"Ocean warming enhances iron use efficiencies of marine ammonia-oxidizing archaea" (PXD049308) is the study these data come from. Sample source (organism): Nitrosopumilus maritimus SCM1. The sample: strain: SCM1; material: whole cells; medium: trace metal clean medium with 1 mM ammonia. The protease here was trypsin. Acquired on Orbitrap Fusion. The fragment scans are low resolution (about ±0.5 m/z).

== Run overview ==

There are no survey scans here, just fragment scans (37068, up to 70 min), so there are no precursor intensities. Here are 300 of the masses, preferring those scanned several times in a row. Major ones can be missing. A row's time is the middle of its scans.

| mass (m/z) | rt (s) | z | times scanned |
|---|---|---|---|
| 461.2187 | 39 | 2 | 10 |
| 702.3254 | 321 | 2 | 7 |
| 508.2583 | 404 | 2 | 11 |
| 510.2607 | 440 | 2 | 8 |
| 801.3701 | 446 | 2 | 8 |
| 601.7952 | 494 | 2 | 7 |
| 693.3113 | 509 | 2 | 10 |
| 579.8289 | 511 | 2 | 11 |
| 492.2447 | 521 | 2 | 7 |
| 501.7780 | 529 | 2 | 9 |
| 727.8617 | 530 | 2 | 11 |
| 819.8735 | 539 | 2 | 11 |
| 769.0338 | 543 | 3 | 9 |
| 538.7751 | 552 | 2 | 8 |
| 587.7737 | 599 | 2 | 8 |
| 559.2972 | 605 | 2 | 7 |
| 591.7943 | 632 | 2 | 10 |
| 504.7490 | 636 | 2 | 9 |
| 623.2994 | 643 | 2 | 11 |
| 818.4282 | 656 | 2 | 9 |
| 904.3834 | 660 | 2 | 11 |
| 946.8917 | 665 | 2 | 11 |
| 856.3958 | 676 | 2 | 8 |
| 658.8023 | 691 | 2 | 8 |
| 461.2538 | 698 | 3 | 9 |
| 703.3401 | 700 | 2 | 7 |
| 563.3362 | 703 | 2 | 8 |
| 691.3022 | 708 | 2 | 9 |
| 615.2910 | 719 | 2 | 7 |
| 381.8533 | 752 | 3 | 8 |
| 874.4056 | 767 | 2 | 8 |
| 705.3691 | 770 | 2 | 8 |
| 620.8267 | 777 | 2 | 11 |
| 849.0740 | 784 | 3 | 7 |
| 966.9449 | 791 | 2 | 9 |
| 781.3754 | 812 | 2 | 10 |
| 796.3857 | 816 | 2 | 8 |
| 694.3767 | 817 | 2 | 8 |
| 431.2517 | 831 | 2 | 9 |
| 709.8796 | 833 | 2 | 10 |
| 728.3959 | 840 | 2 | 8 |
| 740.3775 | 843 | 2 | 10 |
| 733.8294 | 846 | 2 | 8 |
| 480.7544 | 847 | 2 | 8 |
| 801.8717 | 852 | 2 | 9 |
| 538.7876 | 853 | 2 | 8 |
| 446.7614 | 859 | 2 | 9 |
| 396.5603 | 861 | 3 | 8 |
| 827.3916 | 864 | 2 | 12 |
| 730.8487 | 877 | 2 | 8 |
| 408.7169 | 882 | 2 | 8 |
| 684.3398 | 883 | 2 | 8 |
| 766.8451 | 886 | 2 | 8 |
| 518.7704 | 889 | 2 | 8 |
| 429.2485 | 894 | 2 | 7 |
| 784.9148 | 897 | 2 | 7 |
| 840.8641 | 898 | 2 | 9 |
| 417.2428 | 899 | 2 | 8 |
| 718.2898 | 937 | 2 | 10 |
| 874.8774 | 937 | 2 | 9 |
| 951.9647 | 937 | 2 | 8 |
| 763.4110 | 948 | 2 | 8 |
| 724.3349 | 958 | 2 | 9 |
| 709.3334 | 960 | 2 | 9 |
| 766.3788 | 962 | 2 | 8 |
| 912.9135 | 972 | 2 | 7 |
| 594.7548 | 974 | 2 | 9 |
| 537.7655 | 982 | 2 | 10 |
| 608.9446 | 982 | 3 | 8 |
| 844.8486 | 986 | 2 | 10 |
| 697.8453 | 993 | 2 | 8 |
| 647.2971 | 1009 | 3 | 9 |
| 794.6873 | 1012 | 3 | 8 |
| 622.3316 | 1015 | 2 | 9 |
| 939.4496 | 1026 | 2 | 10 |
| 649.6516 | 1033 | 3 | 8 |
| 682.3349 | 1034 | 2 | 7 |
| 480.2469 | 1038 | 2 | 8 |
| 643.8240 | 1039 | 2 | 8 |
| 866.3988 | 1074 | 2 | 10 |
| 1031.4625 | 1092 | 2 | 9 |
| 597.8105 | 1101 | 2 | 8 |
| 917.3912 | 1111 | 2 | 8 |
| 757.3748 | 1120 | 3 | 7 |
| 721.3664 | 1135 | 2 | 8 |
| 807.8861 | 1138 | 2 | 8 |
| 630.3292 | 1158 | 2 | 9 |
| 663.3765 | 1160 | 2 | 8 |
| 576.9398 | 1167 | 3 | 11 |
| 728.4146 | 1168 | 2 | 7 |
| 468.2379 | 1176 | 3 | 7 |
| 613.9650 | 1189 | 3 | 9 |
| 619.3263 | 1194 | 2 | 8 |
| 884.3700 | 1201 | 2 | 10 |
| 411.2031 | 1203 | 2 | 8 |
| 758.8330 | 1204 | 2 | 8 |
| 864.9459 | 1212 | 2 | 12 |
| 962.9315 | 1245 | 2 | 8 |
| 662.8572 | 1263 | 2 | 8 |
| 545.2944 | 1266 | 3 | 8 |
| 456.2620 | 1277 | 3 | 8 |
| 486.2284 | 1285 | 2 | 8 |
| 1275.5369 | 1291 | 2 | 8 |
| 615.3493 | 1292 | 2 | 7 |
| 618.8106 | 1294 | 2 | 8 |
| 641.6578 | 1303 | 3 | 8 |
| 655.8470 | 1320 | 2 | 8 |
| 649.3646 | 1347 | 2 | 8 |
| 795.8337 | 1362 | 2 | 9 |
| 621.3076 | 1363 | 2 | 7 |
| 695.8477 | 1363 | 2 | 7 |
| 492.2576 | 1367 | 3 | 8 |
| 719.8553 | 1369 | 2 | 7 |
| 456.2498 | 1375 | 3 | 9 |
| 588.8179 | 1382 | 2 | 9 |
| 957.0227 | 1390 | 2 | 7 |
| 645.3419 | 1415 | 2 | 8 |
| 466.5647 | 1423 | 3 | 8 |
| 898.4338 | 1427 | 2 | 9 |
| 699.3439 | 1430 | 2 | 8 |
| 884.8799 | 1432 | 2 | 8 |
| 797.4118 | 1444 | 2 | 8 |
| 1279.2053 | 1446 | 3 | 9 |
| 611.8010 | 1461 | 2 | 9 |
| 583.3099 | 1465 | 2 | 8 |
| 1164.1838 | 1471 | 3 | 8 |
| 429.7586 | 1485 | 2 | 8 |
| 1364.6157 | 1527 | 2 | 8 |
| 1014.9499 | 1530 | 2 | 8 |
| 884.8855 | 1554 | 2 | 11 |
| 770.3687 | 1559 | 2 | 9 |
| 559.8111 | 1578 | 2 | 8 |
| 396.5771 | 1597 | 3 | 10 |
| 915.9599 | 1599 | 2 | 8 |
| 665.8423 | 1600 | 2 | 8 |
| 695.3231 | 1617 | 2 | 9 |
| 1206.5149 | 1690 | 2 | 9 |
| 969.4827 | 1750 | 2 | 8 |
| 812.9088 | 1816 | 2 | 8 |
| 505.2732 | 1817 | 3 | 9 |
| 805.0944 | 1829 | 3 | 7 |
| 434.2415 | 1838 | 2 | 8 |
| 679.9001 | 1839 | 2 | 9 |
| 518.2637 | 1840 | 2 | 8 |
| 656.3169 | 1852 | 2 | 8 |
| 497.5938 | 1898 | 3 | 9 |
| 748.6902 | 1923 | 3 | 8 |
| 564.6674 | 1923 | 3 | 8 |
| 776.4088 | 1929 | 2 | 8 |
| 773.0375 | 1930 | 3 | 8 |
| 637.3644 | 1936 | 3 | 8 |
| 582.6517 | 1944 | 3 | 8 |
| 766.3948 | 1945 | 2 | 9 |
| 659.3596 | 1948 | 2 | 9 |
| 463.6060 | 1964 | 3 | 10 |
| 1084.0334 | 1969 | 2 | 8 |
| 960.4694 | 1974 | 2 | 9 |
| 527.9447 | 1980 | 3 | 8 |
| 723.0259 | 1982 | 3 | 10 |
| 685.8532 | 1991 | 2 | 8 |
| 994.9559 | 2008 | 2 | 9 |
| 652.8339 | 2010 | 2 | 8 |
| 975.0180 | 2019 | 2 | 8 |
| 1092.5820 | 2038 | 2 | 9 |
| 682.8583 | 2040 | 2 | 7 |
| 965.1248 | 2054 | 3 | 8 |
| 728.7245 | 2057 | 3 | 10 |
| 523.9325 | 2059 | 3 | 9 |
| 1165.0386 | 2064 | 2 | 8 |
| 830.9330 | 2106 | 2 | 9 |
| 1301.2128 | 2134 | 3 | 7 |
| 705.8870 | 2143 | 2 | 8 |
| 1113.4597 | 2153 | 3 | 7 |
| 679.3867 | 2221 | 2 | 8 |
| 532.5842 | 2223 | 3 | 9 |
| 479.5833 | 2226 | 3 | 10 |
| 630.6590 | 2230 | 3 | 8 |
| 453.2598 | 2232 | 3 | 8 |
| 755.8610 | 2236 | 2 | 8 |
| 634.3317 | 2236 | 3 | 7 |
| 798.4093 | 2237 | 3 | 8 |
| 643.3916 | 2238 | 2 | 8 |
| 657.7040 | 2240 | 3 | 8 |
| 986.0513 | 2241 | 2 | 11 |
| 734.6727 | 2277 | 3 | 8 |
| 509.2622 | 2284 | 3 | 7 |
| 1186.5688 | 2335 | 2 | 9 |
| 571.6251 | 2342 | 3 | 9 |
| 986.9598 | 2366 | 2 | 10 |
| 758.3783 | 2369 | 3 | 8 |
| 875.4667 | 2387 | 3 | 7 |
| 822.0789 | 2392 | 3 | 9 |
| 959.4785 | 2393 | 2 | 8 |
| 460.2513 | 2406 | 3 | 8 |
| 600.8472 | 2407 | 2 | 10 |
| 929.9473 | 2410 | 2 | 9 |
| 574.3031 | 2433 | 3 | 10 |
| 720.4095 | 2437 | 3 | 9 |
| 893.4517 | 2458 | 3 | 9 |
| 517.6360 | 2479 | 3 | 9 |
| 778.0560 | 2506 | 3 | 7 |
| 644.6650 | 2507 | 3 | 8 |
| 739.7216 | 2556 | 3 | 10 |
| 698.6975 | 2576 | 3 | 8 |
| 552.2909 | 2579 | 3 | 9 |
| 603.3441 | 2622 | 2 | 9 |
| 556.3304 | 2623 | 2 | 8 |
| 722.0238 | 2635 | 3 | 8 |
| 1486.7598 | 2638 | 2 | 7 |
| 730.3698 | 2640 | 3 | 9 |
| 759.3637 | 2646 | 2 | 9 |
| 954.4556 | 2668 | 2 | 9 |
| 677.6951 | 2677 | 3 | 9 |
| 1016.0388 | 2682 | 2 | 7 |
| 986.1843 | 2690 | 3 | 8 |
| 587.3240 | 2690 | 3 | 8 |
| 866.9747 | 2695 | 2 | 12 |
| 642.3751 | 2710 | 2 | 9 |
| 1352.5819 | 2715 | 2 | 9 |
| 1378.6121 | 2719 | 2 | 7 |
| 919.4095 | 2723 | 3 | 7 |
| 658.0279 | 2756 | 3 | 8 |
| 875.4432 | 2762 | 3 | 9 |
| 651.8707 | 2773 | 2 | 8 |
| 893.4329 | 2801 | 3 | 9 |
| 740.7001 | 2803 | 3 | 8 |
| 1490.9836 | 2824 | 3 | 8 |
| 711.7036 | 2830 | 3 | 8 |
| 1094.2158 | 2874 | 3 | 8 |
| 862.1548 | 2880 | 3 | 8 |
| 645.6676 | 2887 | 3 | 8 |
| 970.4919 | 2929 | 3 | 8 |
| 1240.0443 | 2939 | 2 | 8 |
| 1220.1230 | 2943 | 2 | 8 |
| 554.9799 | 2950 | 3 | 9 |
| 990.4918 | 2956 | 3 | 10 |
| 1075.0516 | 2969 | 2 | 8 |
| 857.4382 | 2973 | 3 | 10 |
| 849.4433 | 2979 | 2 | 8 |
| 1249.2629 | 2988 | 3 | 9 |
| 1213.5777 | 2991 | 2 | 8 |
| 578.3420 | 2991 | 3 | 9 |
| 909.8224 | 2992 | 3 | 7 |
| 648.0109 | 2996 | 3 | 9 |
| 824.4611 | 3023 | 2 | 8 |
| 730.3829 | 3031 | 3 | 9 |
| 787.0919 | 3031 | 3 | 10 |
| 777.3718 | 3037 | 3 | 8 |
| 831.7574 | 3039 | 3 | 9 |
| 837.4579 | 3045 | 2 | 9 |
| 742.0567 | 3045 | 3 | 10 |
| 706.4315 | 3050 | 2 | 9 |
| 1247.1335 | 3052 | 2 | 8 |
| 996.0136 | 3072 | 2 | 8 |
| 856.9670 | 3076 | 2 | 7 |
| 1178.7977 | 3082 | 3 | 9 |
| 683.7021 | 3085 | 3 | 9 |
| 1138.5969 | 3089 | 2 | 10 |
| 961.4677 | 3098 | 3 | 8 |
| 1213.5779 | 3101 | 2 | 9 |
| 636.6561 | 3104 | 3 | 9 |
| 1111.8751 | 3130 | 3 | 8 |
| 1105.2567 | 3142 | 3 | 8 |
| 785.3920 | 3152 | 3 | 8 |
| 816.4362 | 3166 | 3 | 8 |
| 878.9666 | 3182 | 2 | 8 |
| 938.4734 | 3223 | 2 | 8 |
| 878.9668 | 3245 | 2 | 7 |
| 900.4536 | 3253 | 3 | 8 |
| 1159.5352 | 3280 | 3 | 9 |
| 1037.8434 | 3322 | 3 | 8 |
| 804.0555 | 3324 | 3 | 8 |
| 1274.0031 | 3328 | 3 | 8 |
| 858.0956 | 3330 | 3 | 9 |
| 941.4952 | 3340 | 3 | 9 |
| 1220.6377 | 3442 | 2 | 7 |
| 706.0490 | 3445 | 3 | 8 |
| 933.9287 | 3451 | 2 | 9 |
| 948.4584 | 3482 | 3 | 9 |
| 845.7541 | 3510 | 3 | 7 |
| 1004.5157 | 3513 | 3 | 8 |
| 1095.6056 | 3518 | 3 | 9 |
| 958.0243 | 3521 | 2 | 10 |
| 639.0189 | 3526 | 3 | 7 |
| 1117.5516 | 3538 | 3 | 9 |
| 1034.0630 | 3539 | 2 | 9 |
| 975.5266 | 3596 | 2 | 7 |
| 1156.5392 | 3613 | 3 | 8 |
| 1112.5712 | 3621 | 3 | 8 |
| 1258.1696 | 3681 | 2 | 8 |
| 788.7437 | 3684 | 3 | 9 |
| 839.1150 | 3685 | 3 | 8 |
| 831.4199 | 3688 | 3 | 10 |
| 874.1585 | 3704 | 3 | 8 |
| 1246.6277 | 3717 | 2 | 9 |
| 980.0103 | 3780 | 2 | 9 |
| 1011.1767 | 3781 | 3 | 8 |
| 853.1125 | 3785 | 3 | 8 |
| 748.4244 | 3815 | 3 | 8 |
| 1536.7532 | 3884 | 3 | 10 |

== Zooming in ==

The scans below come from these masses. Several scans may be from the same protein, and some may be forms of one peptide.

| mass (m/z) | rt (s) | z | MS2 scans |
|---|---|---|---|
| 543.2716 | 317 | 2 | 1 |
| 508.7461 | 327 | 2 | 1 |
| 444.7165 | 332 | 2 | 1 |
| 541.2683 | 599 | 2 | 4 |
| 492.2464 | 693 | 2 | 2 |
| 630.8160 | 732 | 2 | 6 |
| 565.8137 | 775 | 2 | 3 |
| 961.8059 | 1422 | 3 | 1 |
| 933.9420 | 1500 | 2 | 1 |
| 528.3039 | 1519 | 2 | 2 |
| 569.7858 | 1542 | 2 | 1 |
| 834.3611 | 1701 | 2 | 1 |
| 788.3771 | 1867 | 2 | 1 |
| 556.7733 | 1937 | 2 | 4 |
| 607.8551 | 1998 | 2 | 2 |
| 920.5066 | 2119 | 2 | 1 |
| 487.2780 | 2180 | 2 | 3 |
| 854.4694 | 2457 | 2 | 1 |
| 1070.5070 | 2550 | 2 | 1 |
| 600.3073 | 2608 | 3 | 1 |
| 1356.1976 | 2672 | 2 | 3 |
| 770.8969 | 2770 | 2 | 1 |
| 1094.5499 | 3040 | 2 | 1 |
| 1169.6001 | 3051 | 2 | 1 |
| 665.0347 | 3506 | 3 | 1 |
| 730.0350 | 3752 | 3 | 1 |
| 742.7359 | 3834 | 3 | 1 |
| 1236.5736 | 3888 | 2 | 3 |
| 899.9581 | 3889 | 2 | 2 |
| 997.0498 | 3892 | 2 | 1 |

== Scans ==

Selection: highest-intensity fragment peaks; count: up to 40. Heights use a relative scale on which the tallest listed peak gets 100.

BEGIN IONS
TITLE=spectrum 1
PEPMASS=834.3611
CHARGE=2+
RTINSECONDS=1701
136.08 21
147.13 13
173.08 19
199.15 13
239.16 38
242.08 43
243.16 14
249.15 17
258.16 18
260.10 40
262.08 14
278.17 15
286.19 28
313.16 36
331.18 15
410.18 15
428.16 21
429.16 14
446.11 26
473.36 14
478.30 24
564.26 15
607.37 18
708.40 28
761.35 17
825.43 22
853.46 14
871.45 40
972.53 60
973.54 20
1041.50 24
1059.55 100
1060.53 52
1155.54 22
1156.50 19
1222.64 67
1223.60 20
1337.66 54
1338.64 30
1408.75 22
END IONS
Matches:
#1 DGSADYSTYTESLMK 0.99
Source protein: FAD dependent oxidoreductase (Nmar_0409, A9A5A6)
What each peak is: 1059.55 y9, 1222.64 y10, 972.53 y8, 1337.66 y11, 1060.53 y9 M+1, 242.08 b3-18, 871.45 y7, 260.10 b3, 313.16 b4-18, 1338.64 y11 M+1, 708.40 y6, 446.11 b5, 478.30 y4, 1041.50 y9-18, 1408.75 y12, 825.43 p-18^2+, 136.08 imm Y, 428.16 b5-18, 973.54 y8 M+1, 1223.60 y10 M+1, 173.08 b2, 607.37 y5, 331.18 b4, 278.17 y2, 853.46 y7-18, 147.13 y1

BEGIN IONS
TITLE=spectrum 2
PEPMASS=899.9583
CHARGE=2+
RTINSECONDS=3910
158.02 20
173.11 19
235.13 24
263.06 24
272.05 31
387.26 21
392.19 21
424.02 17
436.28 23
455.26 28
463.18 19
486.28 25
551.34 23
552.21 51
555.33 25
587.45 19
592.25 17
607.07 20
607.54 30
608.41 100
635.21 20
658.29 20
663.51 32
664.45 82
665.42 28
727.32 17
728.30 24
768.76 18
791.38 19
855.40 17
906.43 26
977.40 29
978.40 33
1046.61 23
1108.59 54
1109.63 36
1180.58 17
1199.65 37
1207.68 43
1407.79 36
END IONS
Matches:
#1 VYEAEVMADQLYIVR 0.99
Source protein: Uncharacterized protein (Nmar_0627, A9A394)
What each peak is: 1108.59 y9, 1207.68 y10, 1407.79 y12, 1109.63 y9 M+1, 663.51 y5, 977.40 y8, 906.43 y7, 235.13 a2, 263.06 b2, 387.26 y3, 392.19 b3, 158.02 y1-17, 791.38 y6, 463.18 b4, 768.76 y13^2+, 592.25 b5

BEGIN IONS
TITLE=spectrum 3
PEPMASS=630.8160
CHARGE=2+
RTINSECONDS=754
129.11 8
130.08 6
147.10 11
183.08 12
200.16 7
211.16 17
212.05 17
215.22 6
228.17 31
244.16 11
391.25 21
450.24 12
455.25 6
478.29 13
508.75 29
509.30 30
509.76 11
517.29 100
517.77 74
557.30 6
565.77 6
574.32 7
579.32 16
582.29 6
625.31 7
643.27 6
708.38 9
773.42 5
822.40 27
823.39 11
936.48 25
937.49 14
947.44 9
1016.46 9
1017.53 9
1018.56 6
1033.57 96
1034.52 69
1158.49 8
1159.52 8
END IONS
Matches:
#1 INPNNETSPFK 0.99
Source protein: Uncharacterized protein (Nmar_0627, A9A394)
What each peak is: 517.29 y9^2+, 1033.57 y9, 1034.52 y9 M+1, 228.17 b2, 822.40 y7, 936.48 y8, 391.25 y3, 211.16 b2-17, 579.32 y5, 937.49 y8 M+1, 478.29 y4, 823.39 y7 M+1, 147.10 y1, 1016.46 y9-17, 708.38 y6, 129.11 y1-18, 574.32 y10^2+, 200.16 a2

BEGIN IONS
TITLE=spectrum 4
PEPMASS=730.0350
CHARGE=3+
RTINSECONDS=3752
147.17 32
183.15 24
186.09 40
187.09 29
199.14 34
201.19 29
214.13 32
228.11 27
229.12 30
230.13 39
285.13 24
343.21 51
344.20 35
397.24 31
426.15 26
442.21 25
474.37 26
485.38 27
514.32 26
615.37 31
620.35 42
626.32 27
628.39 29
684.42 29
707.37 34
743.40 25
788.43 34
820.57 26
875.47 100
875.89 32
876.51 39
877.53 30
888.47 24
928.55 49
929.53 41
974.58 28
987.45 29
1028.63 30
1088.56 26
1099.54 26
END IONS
Matches:
#1 ADGSQAQITDLNVSYDIHLK 0.90
Source protein: Uncharacterized protein (Nmar_0627, A9A394)
What each peak is: 875.47 y7, 620.35 y16^3+, 788.43 y6, 199.14 y3^2+, 147.17 y1, 397.24 y3, 987.45 b10, 974.58 y8, 485.38 b10-18^2+, 1088.56 y9, 743.40 a8, 442.21 b5-17

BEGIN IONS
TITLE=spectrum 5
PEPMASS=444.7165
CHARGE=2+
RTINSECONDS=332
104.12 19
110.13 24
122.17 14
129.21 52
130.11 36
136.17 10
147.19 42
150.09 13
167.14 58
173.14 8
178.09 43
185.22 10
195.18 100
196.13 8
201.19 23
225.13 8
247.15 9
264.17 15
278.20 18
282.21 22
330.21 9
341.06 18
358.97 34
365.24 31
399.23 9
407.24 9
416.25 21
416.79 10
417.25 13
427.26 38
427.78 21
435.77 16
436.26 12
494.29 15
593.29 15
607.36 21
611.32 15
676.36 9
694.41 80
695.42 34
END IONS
Matches:
#1 GHSLESMK 0.99
Source protein: DUF1059 domain-containing protein (Nmar_0014, A9A505)
What each peak is: 195.18 b2, 694.41 y6, 167.14 a2, 129.21 y1-18, 147.19 y1, 695.42 y6 M+1, 365.24 y3, 110.13 imm H, 282.21 b3, 607.36 y5, 416.25 y7^2+, 104.12 imm M, 278.20 y2, 435.77 p-18^2+, 264.17 b3-18, 494.29 y4, 593.29 b6-18, 611.32 b6, 676.36 y6-18

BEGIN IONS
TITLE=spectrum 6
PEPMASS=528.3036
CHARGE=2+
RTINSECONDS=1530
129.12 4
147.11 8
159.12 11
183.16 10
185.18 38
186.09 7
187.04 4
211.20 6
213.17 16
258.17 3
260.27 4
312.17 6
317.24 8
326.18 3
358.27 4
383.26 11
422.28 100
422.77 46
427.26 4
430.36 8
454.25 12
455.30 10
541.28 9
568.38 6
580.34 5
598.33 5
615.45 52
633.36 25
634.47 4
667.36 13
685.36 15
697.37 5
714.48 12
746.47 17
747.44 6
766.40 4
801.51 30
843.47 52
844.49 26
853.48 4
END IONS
Matches:
#1 LVPLDEIEK 0.99
Source protein: Peptidase (Nmar_1648, A9A1M9)
What each peak is: 422.28 y7^2+, 843.47 y7, 185.18 a2, 844.49 y7 M+1, 633.36 y5, 746.47 y6, 213.17 b2, 667.36 b6, 317.24 y5^2+, 147.11 y1, 747.44 y6 M+1, 634.47 y5 M+1, 129.12 y1-18, 258.17 y2-18

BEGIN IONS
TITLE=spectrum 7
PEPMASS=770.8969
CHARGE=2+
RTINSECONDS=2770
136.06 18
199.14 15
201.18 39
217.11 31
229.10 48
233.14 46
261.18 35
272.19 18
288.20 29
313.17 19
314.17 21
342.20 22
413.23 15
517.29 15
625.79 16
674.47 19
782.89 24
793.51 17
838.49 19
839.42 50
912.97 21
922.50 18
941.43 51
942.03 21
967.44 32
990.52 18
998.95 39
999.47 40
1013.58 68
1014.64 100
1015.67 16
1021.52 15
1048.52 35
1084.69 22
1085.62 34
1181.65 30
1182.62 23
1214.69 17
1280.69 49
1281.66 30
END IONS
Matches:
#1 FIVDVENAFFSPR 0.99
Source protein: tRNA (guanine(37)-N(1))-methyltransferase (Nmar_0294, A9A406)
What each peak is: 1280.69 y11, 233.14 a2, 261.18 b2, 967.44 y8, 1181.65 y10, 1281.66 y11 M+1, 1182.62 b10, 342.20 b3-18 or y3-17, 838.49 y7, 272.19 y2

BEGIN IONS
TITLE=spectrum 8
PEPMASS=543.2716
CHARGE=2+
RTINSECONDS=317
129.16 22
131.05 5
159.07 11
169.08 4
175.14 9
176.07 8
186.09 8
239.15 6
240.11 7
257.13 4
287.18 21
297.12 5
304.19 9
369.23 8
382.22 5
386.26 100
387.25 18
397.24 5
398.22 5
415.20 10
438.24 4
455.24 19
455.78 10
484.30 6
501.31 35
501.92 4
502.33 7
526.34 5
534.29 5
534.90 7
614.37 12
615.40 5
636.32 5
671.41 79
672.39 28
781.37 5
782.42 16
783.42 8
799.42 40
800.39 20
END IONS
Matches:
#1 TGQQGIDPNR 0.99
Source protein: Uncharacterized protein (Nmar_0627, A9A394)
What each peak is: 386.26 y3, 671.41 y6, 799.42 y7, 501.31 y4, 672.39 y6 M+1, 287.18 b3, 800.39 y7 M+1, 455.24 b5-17, 782.42 y7-17, 614.37 y5, 159.07 b2, 415.20 b4, 175.14 y1, 783.42 y7-17 M+1, 369.23 y3-17, 484.30 y4-17, 398.22 b4-17, 397.24 b4-18, 534.29 p-18^2+, 615.40 y5 M+1, 131.05 a2, 781.37 y7-18

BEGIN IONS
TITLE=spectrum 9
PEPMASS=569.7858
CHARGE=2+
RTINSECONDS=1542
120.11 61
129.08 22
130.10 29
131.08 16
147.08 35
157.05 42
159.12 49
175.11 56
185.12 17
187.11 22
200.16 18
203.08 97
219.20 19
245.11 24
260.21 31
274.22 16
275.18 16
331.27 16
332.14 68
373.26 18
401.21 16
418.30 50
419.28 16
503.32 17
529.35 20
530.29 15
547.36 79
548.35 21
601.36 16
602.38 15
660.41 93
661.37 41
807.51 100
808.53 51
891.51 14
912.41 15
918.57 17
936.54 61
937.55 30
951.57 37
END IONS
Matches:
#1 SDEFLESAIK 0.99
Source protein: tRNA (guanine(37)-N(1))-methyltransferase (Nmar_0294, A9A406)
What each peak is: 807.51 y7, 203.08 b2, 660.41 y6, 547.36 y5, 332.14 b3, 120.11 imm F, 936.54 y8, 175.11 a2, 808.53 y7 M+1, 418.30 y4, 661.37 y6 M+1, 147.08 y1, 260.21 y2, 937.55 y8 M+1, 130.10 y1-17, 129.08 y1-18, 548.35 y5 M+1, 529.35 y5-18, 185.12 b2-18, 918.57 y8-18, 274.22 y5^2+, 401.21 y4-17, 419.28 y4 M+1, 331.27 y3

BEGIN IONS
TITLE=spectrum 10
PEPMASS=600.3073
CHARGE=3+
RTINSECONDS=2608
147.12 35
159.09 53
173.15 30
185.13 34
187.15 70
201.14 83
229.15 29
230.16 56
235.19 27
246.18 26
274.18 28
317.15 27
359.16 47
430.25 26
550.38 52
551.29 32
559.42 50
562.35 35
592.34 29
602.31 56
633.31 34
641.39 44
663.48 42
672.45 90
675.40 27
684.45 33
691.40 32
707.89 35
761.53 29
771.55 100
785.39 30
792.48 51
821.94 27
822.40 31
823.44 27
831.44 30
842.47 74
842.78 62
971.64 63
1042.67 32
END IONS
Matches:
#1 VYEAEVMADQLYIVR 0.90
Source protein: Uncharacterized protein (Nmar_0627, A9A394)
What each peak is: 550.38 y4, 663.48 y5, 691.40 b6, 822.40 b7, 592.34 b5, 274.18 y2, 235.19 a2, 246.18 b2-17

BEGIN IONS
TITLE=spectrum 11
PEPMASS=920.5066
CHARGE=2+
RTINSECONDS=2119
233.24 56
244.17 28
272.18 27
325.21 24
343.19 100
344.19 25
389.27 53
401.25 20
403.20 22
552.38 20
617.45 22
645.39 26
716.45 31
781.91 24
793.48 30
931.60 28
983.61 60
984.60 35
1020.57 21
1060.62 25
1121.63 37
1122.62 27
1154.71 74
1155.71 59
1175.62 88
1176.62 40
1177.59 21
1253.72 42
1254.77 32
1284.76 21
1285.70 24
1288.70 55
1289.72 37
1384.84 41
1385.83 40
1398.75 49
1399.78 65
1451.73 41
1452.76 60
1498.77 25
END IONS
Matches:
#1 ENVIMVGNPAVVSLNGVK 0.90
Source protein: DNA polymerase II small subunit (polB, A9A4Z3)
What each peak is: 343.19 b3, 1154.71 y12, 983.61 y10, 1155.71 y12 M+1, 1253.72 y13, 1384.84 y14, 1385.83 y14 M+1, 984.60 y10 M+1, 1254.77 y13 M+1, 716.45 y7, 244.17 b2, 325.21 b3-18, 617.45 y6

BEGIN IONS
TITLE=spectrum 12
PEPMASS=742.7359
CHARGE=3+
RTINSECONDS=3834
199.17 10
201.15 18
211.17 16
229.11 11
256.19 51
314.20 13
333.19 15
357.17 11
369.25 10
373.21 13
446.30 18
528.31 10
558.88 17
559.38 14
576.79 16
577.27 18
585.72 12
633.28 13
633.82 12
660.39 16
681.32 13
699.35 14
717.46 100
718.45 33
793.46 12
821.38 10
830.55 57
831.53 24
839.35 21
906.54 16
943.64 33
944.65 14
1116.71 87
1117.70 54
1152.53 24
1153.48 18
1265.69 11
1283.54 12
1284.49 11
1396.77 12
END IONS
Matches:
#1 DLHDAETGPFSILIGTILSAR 0.90
Source protein: Endonuclease III (nth, A9A543)
What each peak is: 717.46 y7, 830.55 y8, 718.45 y7 M+1, 943.64 y9, 1152.53 b11-18, 831.53 y8 M+1, 839.35 b8, 1153.48 b11-18 M+1, 446.30 y4, 201.15 a2, 211.17 b2-18, 660.39 y6, 576.79 b11-18^2+, 333.19 y3, 944.65 y9 M+1, 559.38 y5, 633.28 b12-18^2+, 681.32 b6, 1283.54 b12, 585.72 b11^2+, 1396.77 b13, 229.11 b2, 1284.49 b12 M+1, 821.38 b8-18

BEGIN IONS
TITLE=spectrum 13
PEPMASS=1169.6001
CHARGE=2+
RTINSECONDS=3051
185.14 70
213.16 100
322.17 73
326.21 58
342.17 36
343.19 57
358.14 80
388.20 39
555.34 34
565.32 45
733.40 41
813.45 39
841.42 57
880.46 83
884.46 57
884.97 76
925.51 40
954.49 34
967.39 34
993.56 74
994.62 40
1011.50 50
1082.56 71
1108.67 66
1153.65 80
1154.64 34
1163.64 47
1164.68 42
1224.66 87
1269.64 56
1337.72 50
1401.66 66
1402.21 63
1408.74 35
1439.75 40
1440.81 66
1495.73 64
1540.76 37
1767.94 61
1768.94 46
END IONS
Matches:
#1 LVLEDPSGSFEGIIFDTELQK isolated at M+1 0.90
Source protein: DNA polymerase II small subunit (polB, A9A4Z3)
What each peak is: 213.16 b2, 880.46 y7, 993.56 y8, 185.14 a2, 1767.94 y16, 326.21 b3, 884.46 y16^2+, 1163.64 y10, 1768.94 y16 M+1, 1164.68 y10 M+1, 733.40 y6, 1439.75 y12, 994.62 y8 M+1, 388.20 y3

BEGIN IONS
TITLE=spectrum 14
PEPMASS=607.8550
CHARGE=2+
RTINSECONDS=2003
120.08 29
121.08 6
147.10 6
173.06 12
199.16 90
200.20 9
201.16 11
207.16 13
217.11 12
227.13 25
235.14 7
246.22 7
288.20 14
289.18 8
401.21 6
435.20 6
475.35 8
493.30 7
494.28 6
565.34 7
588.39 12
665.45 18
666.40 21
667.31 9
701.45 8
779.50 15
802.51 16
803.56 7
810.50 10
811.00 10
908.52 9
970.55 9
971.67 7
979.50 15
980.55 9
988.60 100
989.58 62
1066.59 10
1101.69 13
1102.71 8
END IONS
Matches:
#1 IIGETLLNDVK 0.99
Source protein: tRNA (guanine(37)-N(1))-methyltransferase (Nmar_0294, A9A406)
What each peak is: 988.60 y9, 199.16 a2, 989.58 y9 M+1, 227.13 b2, 802.51 y7, 1101.69 y10, 588.39 y5, 970.55 y9-18, 1102.71 y10 M+1, 475.35 y4, 701.45 y6, 246.22 y2, 803.56 y7 M+1, 147.10 y1

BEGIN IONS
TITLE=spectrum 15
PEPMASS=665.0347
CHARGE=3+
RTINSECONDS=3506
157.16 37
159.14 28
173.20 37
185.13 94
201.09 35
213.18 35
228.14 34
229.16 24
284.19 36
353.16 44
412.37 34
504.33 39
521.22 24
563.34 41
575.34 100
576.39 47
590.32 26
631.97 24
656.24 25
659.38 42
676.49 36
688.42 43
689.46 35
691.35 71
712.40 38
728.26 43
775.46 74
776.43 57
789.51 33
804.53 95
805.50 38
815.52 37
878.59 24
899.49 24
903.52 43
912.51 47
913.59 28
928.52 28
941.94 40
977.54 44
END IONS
Matches:
#1 VIIEGTLSNYVITQDSLK 0.90
Source protein: Uncharacterized protein (Nmar_0627, A9A394)
What each peak is: 804.53 y7, 185.13 a2, 691.35 y6, 903.52 y8, 659.38 p-18^3+, 805.50 y7 M+1, 213.18 b2, 590.32 y5, 899.49 a9

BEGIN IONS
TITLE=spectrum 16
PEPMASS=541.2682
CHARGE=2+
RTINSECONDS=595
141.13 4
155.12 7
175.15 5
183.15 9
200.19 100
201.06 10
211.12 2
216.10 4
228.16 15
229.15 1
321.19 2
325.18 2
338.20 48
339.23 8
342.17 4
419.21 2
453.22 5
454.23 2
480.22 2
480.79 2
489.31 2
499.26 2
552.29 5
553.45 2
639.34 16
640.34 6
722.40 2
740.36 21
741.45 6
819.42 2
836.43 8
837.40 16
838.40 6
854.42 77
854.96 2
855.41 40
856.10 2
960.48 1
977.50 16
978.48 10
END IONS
Matches:
#1 NINTSVDYR 0.99
Source protein: Uncharacterized protein (Nmar_0627, A9A394)
What each peak is: 200.19 a2, 854.42 y7, 338.20 y2, 740.36 y6, 837.40 y7-17, 639.34 y5, 228.16 b2, 836.43 y7-18, 741.45 y6 M+1, 838.40 y7-17 M+1, 640.34 y5 M+1, 552.29 y4, 175.15 y1, 453.22 y3, 342.17 b3, 321.19 y2-17, 211.12 b2-17, 325.18 b3-17, 722.40 y6-18, 553.45 y4 M+1, 454.23 y3 M+1

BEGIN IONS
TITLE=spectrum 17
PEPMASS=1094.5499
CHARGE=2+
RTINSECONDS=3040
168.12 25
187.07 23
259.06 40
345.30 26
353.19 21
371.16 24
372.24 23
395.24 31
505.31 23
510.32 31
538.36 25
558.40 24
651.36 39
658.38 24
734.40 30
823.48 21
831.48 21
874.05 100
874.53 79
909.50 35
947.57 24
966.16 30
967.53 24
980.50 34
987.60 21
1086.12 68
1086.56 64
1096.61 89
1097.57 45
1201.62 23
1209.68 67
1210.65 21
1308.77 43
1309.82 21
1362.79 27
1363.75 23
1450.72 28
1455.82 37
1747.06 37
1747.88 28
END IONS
Matches:
#1 ADGSQAQITDLNVSYDIHLK 0.60
#2 none of these 0.40
Source protein: Uncharacterized protein (Nmar_0627, A9A394), if the peptide is right
What each peak is: 510.32 y4, 658.38 b7, 1201.62 y10, 187.07 b2, 987.60 b10

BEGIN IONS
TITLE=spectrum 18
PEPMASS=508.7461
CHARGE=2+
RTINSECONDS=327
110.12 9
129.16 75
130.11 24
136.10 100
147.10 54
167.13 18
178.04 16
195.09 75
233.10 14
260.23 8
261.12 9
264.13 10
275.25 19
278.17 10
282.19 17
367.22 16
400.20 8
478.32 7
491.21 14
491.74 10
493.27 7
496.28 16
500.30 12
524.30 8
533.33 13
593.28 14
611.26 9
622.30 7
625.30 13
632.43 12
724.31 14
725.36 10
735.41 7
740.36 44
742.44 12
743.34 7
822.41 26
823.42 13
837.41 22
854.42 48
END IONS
Compared with scan 5, this peptide measures about 128.06 Da heavier. Recurring here: that scan's b2, b3 and b6. Shifted by that mass: scan 5's y1 to 275.25 (y2 here), y3 to 493.27 (y4 here), y4 to 622.30 (y5 here), y5 to 735.41 (y6 here), y6 to 822.41 (y7 here).
Matches:
#1 GHSLESMKQ 0.99
Source protein: DUF1059 domain-containing protein (Nmar_0014, A9A505)
What each peak is: 195.09 b2, 129.16 y1-18, 147.10 y1, 822.41 y7, 275.25 y2, 167.13 a2, 282.19 b3, 496.28 a5, 367.22 a4, 724.31 b7-18, 593.28 b6-18, 823.42 y7 M+1, 742.44 b7, 264.13 b3-18, 611.26 b6, 110.12 imm H, 524.30 b5, 622.30 y5, 735.41 y6, 493.27 y4, 743.34 b7 M+1

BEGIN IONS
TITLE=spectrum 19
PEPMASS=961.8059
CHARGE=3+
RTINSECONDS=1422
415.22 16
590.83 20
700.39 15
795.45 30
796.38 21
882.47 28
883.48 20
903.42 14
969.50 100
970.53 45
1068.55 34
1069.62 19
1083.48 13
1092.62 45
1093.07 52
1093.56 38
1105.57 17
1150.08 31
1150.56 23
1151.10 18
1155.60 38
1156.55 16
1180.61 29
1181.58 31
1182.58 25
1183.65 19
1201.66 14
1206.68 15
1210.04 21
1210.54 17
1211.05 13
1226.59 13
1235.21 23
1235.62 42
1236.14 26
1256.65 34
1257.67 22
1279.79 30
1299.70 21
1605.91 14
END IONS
Matches:
#1 TGQQGIDPNRLVGYQTSVSSGGYQTNR 0.99
Source protein: Uncharacterized protein (Nmar_0627, A9A394)
What each peak is: 969.50 y9, 970.53 y9 M+1, 1092.62 y20^2+, 1155.60 y11, 1068.55 y10, 1256.65 y12, 1150.08 y21^2+, 795.45 y7, 1279.79 b12, 1180.61 b11, 882.47 y8, 1235.21 y23^2+, 1257.67 y12 M+1, 590.83 b11^2+, 1069.62 y10 M+1, 1156.55 y11 M+1, 415.22 b4, 700.39 b7, 1206.68 y22^2+

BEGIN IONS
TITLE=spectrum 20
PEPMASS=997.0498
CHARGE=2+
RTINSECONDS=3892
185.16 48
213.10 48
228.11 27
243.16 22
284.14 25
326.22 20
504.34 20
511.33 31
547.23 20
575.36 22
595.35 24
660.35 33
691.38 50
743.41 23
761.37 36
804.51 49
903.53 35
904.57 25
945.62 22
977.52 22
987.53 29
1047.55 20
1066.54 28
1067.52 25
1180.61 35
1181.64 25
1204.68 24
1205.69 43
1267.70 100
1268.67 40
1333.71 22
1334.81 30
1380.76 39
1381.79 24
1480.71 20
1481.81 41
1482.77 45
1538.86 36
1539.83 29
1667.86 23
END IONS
Same neutral mass as scan 15, in a different charge state, but 6 min later. The peaks in common include that scan's b2, y6, y7 and y8.
Matches:
#1 VIIEGTLSNYVITQDSLK 0.99
Source protein: Uncharacterized protein (Nmar_0627, A9A394)
What each peak is: 1267.70 y11, 691.38 y6, 804.51 y7, 185.16 a2, 213.10 b2, 1482.77 y13 M+1, 1481.81 y13, 1268.67 y11 M+1, 1380.76 y12, 1538.86 y14, 903.53 y8, 1180.61 y10, 1539.83 y14 M+1, 1066.54 y9, 1181.64 y10 M+1, 904.57 y8 M+1, 1381.79 y12 M+1, 595.35 b6-18, 1667.86 y15, 243.16 y2-17, 326.22 b3

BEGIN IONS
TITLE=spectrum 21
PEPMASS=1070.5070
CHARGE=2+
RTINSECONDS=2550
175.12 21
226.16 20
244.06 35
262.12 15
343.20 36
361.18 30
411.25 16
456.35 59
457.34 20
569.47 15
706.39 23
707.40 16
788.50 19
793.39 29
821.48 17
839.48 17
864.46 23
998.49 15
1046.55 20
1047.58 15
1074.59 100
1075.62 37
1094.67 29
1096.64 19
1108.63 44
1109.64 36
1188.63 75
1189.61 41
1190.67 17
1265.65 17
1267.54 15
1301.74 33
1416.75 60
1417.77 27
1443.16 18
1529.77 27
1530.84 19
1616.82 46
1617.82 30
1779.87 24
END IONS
Matches:
#1 C[Carbamidomethyl]TVYSLDINPIASELC[Carbamidomethyl]ER 0.99
Source protein: tRNA (guanine(37)-N(1))-methyltransferase (Nmar_0294, A9A406)
What each peak is: 1074.59 y9, 1188.63 y10, 1416.75 y12, 1616.82 y14, 1189.61 y10 M+1, 1075.62 y9 M+1, 343.20 b3-18, 244.06 b2-18, 1301.74 y11, 361.18 b3, 1617.82 y14 M+1, 793.39 y6, 1529.77 y13, 1417.77 y12 M+1, 1779.87 y15, 706.39 y5 or b6-18, 864.46 y7, 175.12 y1, 1530.84 y13 M+1, 839.48 b7, 821.48 b7-18, 262.12 b2

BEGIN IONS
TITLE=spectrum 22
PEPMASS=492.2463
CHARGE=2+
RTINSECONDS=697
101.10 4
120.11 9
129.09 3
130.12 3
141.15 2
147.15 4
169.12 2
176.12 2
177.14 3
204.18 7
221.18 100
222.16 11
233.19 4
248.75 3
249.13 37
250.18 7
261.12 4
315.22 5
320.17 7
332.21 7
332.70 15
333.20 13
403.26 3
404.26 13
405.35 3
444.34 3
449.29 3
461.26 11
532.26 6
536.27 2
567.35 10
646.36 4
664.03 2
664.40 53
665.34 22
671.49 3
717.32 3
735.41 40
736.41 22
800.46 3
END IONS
Matches:
#1 TFAPYAEGK 0.99
Source protein: Peptidase (Nmar_1648, A9A1M9)
What each peak is: 221.18 a2, 664.40 y6, 735.41 y7, 249.13 b2, 736.41 y7 M+1, 665.34 y6 M+1, 332.70 y6^2+, 333.20 y3, 404.26 y4, 567.35 y5, 120.11 imm F, 320.17 b3, 204.18 y2, 315.22 y3-18, 646.36 y6-18, 147.15 y1, 717.32 y7-18, 129.09 y1-18, 405.35 y4 M+1

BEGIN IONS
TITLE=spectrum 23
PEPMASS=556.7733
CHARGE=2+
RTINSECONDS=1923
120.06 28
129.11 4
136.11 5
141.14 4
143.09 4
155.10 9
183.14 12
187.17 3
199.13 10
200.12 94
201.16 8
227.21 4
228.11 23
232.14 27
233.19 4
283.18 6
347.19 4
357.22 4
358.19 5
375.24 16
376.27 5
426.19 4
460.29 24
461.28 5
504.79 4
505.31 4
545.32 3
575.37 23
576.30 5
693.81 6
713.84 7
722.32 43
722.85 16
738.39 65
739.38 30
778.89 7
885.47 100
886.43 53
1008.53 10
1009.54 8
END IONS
Matches:
#1 NLFYDLDGR 0.99
Source protein: Peptidase (Nmar_1648, A9A1M9)
What each peak is: 885.47 y7, 200.12 a2, 738.39 y6, 886.43 y7 M+1, 739.38 y6 M+1, 120.06 imm F, 232.14 y2, 460.29 y4, 228.11 b2, 575.37 y5, 375.24 b3, 376.27 b3 M+1, 358.19 b3-17, 136.11 imm Y, 461.28 y4 M+1, 576.30 y5 M+1, 347.19 y3, 357.22 b3-18

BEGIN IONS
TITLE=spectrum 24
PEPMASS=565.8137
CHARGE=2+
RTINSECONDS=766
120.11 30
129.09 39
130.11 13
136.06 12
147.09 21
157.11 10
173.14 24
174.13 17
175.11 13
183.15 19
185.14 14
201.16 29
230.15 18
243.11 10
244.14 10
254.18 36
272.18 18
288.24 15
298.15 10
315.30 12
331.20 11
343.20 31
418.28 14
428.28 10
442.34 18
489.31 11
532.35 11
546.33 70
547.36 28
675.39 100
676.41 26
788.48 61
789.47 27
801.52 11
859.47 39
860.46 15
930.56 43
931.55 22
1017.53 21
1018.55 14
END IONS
Matches:
#1 LSAALEGAGVSR 0.99
Source protein: Type-4 uracil-DNA glycosylase (Nmar_1056, A9A4H4)
What each peak is: 675.39 y7, 546.33 y6, 788.48 y8, 930.56 y10, 859.47 y9, 254.18 b3-18, 343.20 b4, 201.16 b2, 547.36 y6 M+1, 789.47 y8 M+1, 676.41 y7 M+1, 173.14 a2, 931.55 y10 M+1, 1017.53 y11, 183.15 b2-18, 272.18 b3, 860.46 y9 M+1, 1018.55 y11 M+1, 418.28 y4, 175.11 y1, 315.30 a4, 489.31 y5, 244.14 a3 or y2-18, 428.28 a5, 157.11 y1-18

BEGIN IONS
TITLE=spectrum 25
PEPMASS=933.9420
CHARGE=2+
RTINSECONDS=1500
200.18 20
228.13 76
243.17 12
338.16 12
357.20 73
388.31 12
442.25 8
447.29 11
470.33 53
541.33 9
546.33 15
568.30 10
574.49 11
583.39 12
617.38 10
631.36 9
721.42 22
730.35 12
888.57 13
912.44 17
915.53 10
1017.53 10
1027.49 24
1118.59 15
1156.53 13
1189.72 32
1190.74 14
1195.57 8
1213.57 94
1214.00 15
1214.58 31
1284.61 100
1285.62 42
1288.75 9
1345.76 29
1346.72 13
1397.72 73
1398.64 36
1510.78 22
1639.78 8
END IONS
Matches:
#1 NLEIIAGEDNTETEYR 0.99
Source protein: tRNA (guanine(37)-N(1))-methyltransferase (Nmar_0294, A9A406)
What each peak is: 1284.61 y11, 1213.57 y10, 228.13 b2, 1397.72 y12, 357.20 b3, 470.33 b4, 1285.62 y11 M+1, 1398.64 y12 M+1, 1027.49 y8, 1510.78 y13, 200.18 a2, 912.44 y7, 1156.53 y9, 583.39 b5, 338.16 y2, 568.30 y4, 1639.78 y14, 1195.57 y10-18, 442.25 a4

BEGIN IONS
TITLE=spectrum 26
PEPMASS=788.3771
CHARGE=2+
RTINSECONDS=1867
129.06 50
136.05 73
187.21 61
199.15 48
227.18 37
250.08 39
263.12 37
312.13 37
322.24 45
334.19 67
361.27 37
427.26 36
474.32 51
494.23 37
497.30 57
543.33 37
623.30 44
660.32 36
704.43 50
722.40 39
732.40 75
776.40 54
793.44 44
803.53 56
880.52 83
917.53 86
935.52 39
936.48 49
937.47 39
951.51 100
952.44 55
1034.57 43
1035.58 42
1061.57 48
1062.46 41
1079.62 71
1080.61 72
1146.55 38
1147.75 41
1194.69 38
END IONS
Matches:
#1 SVFYQASAVEGDFR 0.99
Source protein: tRNA (guanine(37)-N(1))-methyltransferase (Nmar_0294, A9A406)
What each peak is: 951.51 y9, 880.52 y8, 136.05 imm Y, 1079.62 y10, 334.19 b3, 187.21 b2, 497.30 b4, 952.44 y9 M+1, 322.24 y2, 623.30 y5, 793.44 y7, 722.40 y6, 935.52 b9-18, 494.23 y4

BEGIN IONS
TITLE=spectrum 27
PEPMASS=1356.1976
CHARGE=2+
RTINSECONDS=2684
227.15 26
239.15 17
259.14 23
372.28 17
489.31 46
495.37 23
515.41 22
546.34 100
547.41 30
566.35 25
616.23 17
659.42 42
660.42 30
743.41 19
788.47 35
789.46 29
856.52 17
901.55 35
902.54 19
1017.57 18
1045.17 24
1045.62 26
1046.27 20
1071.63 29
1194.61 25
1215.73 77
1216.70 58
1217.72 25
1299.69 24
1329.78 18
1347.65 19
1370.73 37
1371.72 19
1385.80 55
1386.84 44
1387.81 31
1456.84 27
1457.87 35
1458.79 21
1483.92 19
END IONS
Matches:
#1 ALGTGLAYDETYAGIGSGIIELGPSTGK 0.90
Source protein: Peptidase (Nmar_1648, A9A1M9)
What each peak is: 546.34 y6, 1215.73 y13, 1216.70 y13 M+1, 1385.80 y15, 489.31 y5, 1386.84 y15 M+1, 659.42 y7, 901.55 y9, 788.47 y8, 547.41 y6 M+1, 1071.63 y11, 1456.84 y16, 566.35 b7-18, 495.37 b6-18, 902.54 y9 M+1, 372.28 a5

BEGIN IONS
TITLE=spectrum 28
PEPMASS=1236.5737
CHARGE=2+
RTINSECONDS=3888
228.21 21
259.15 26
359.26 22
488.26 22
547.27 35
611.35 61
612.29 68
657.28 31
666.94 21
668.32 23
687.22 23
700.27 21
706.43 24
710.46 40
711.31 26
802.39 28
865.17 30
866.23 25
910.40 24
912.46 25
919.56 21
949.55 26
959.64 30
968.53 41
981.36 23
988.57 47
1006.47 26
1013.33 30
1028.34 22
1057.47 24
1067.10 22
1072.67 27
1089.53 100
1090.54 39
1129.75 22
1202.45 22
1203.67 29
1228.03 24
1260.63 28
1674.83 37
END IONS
Matches:
#1 VSDYGFEDDLEITGEANEVIEK 0.90
Source protein: DUF1059 domain-containing protein (Nmar_0014, A9A505)
What each peak is: 1089.53 y10, 988.57 y9, 1090.54 y10 M+1, 1674.83 y15, 802.39 y7, 1072.67 y10-17, 259.15 y2-17, 488.26 y4, 1028.34 b9, 1202.45 y11

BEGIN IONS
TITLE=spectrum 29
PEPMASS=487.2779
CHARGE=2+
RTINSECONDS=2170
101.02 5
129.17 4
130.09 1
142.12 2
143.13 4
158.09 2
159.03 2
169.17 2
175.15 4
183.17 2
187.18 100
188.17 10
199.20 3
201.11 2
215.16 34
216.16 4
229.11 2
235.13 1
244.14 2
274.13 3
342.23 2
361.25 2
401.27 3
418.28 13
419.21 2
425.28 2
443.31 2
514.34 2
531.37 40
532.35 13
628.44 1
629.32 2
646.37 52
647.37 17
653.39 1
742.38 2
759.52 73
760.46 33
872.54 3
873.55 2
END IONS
Matches:
#1 TLIDLGWR 0.99
Source protein: Uncharacterized protein (Nmar_0627, A9A394)
What each peak is: 187.18 a2, 759.52 y6, 646.37 y5, 531.37 y4, 215.16 b2, 760.46 y6 M+1, 647.37 y5 M+1, 532.35 y4 M+1, 418.28 y3, 175.15 y1, 872.54 y7, 401.27 y3-17, 419.21 y3 M+1, 361.25 y2, 159.03 imm W, 443.31 b4, 425.28 b4-18, 873.55 y7 M+1

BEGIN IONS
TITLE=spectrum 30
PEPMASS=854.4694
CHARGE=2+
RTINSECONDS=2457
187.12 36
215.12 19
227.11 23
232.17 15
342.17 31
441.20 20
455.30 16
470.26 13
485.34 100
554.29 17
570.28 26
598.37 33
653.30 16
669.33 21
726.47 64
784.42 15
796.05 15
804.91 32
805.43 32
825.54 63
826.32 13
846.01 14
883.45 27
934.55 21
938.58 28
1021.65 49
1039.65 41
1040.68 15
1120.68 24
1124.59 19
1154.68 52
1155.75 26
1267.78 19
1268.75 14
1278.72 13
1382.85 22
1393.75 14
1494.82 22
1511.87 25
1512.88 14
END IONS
Matches:
#1 VPEDLDTLVQLPGVGR 0.99
Source protein: Endonuclease III (nth, A9A543)
What each peak is: 485.34 y5, 726.47 y7, 825.54 y8, 1154.68 y11, 1039.65 y10, 598.37 y6, 805.43 y15^2+, 938.58 y9, 883.45 b8, 1155.75 y11 M+1, 1511.87 y14, 1494.82 y14-17, 1382.85 y13, 669.33 b6, 441.20 b4, 1267.78 y12, 215.12 y2-17, 554.29 b5, 232.17 y2, 1040.68 y10 M+1, 796.05 y15-18^2+, 1512.88 y14 M+1, 1268.75 y12 M+1

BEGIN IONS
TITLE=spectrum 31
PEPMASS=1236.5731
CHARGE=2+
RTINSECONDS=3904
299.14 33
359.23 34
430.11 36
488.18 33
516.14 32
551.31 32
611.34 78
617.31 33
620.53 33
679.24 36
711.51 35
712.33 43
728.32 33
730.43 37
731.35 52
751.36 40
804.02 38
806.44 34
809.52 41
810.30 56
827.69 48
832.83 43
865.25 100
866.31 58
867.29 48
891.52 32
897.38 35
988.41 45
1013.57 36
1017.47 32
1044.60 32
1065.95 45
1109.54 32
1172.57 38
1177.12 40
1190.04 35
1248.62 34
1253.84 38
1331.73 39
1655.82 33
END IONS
Matches:
#1 VSDYGFEDDLEITGEANEVIEK 0.60
#2 none of these 0.40
Source protein: DUF1059 domain-containing protein (Nmar_0014, A9A505), if the peptide is right
What each peak is: 731.35 y6, 988.41 y9, 1331.73 y12, 488.18 y4, 617.31 y5

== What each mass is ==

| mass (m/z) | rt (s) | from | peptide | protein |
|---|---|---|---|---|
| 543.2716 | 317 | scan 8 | TGQQGIDPNR | Uncharacterized protein (A9A394) |
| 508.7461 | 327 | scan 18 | GHSLESMKQ | DUF1059 domain-containing protein (A9A505) |
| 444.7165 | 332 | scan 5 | GHSLESMK | DUF1059 domain-containing protein (A9A505) |
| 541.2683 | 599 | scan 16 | NINTSVDYR | Uncharacterized protein (A9A394) |
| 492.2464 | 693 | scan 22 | TFAPYAEGK | Peptidase (A9A1M9) |
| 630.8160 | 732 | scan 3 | INPNNETSPFK | Uncharacterized protein (A9A394) |
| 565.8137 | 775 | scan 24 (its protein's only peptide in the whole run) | LSAALEGAGVSR | Type-4 uracil-DNA glycosylase (A9A4H4) (rests on one peptide) |
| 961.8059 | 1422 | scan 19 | TGQQGIDPNRLVGYQTSVSSGGYQTNR | Uncharacterized protein (A9A394) |
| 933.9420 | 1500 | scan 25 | NLEIIAGEDNTETEYR | tRNA (guanine(37)-N(1))-methyltransferase (A9A406) |
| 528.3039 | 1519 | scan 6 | LVPLDEIEK | Peptidase (A9A1M9) |
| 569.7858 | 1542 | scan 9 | SDEFLESAIK | tRNA (guanine(37)-N(1))-methyltransferase (A9A406) |
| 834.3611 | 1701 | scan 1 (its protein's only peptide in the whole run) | DGSADYSTYTESLMK | FAD dependent oxidoreductase (A9A5A6) (rests on one peptide) |
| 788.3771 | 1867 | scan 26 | SVFYQASAVEGDFR | tRNA (guanine(37)-N(1))-methyltransferase (A9A406) |
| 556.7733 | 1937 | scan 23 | NLFYDLDGR | Peptidase (A9A1M9) |
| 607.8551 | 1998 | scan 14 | IIGETLLNDVK | tRNA (guanine(37)-N(1))-methyltransferase (A9A406) |
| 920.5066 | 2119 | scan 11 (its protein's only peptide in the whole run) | ENVIMVGNPAVVSLNGVK | polB (rests on one peptide) |
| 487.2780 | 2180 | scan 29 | TLIDLGWR | Uncharacterized protein (A9A394) |
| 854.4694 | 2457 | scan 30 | VPEDLDTLVQLPGVGR | nth |
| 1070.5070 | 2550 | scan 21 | C[Carbamidomethyl]TVYSLDINPIASELC[Carbamidomethyl]ER | tRNA (guanine(37)-N(1))-methyltransferase (A9A406) |
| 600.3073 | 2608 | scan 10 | VYEAEVMADQLYIVR | Uncharacterized protein (A9A394) |
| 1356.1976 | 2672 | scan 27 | ALGTGLAYDETYAGIGSGIIELGPSTGK | Peptidase (A9A1M9) |
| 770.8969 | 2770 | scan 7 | FIVDVENAFFSPR | tRNA (guanine(37)-N(1))-methyltransferase (A9A406) |
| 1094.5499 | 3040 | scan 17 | ADGSQAQITDLNVSYDIHLK (uncertain) | Uncharacterized protein (A9A394), if the peptide is right |
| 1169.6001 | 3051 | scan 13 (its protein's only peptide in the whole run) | LVLEDPSGSFEGIIFDTELQK isolated at M+1 | polB (rests on one peptide) |
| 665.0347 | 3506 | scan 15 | VIIEGTLSNYVITQDSLK | Uncharacterized protein (A9A394) |
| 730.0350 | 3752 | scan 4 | ADGSQAQITDLNVSYDIHLK | Uncharacterized protein (A9A394) |
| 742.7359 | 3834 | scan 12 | DLHDAETGPFSILIGTILSAR | nth |
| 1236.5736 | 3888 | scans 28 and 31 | VSDYGFEDDLEITGEANEVIEK | DUF1059 domain-containing protein (A9A505) |
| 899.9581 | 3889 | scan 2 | VYEAEVMADQLYIVR | Uncharacterized protein (A9A394) |
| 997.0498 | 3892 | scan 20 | VIIEGTLSNYVITQDSLK | Uncharacterized protein (A9A394) |

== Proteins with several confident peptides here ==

- Scans 2, 3, 4, 8, 10, 15, 16, 19, 20 and 29: 8 peptides of Uncharacterized protein (Nmar_0627, A9A394). These scans cover residues 32-42, 94-113, 116-150, 256-270 and 347-373 of its 458 residues. Scan 17 may belong here too.
- Scans 5, 18 and 28: 3 peptides of DUF1059 domain-containing protein (Nmar_0014, A9A505). These scans cover residues 24-45 and 71-79 of its 79 residues. Scan 31 may belong here too.
- Scans 6, 22, 23 and 27: 4 peptides of Peptidase (Nmar_1648, A9A1M9). These scans cover residues 99-107, 266-274, 333-341 and 444-471 of its 572 residues.
- Scans 7, 9, 14, 21, 25 and 26: 6 peptides of tRNA (guanine(37)-N(1))-methyltransferase (Nmar_0294, A9A406). These scans cover residues 43-53, 57-70, 73-88, 94-106, 144-161 and 202-211 of its 275 residues.
- Scans 11 and 13: 2 peptides of DNA polymerase II small subunit (polB, A9A4Z3). These scans cover residues 151-171 and 332-349 of its 481 residues.
- Scans 12 and 30: 2 peptides of Endonuclease III (nth, A9A543). These scans cover residues 27-47 and 110-125 of its 218 residues.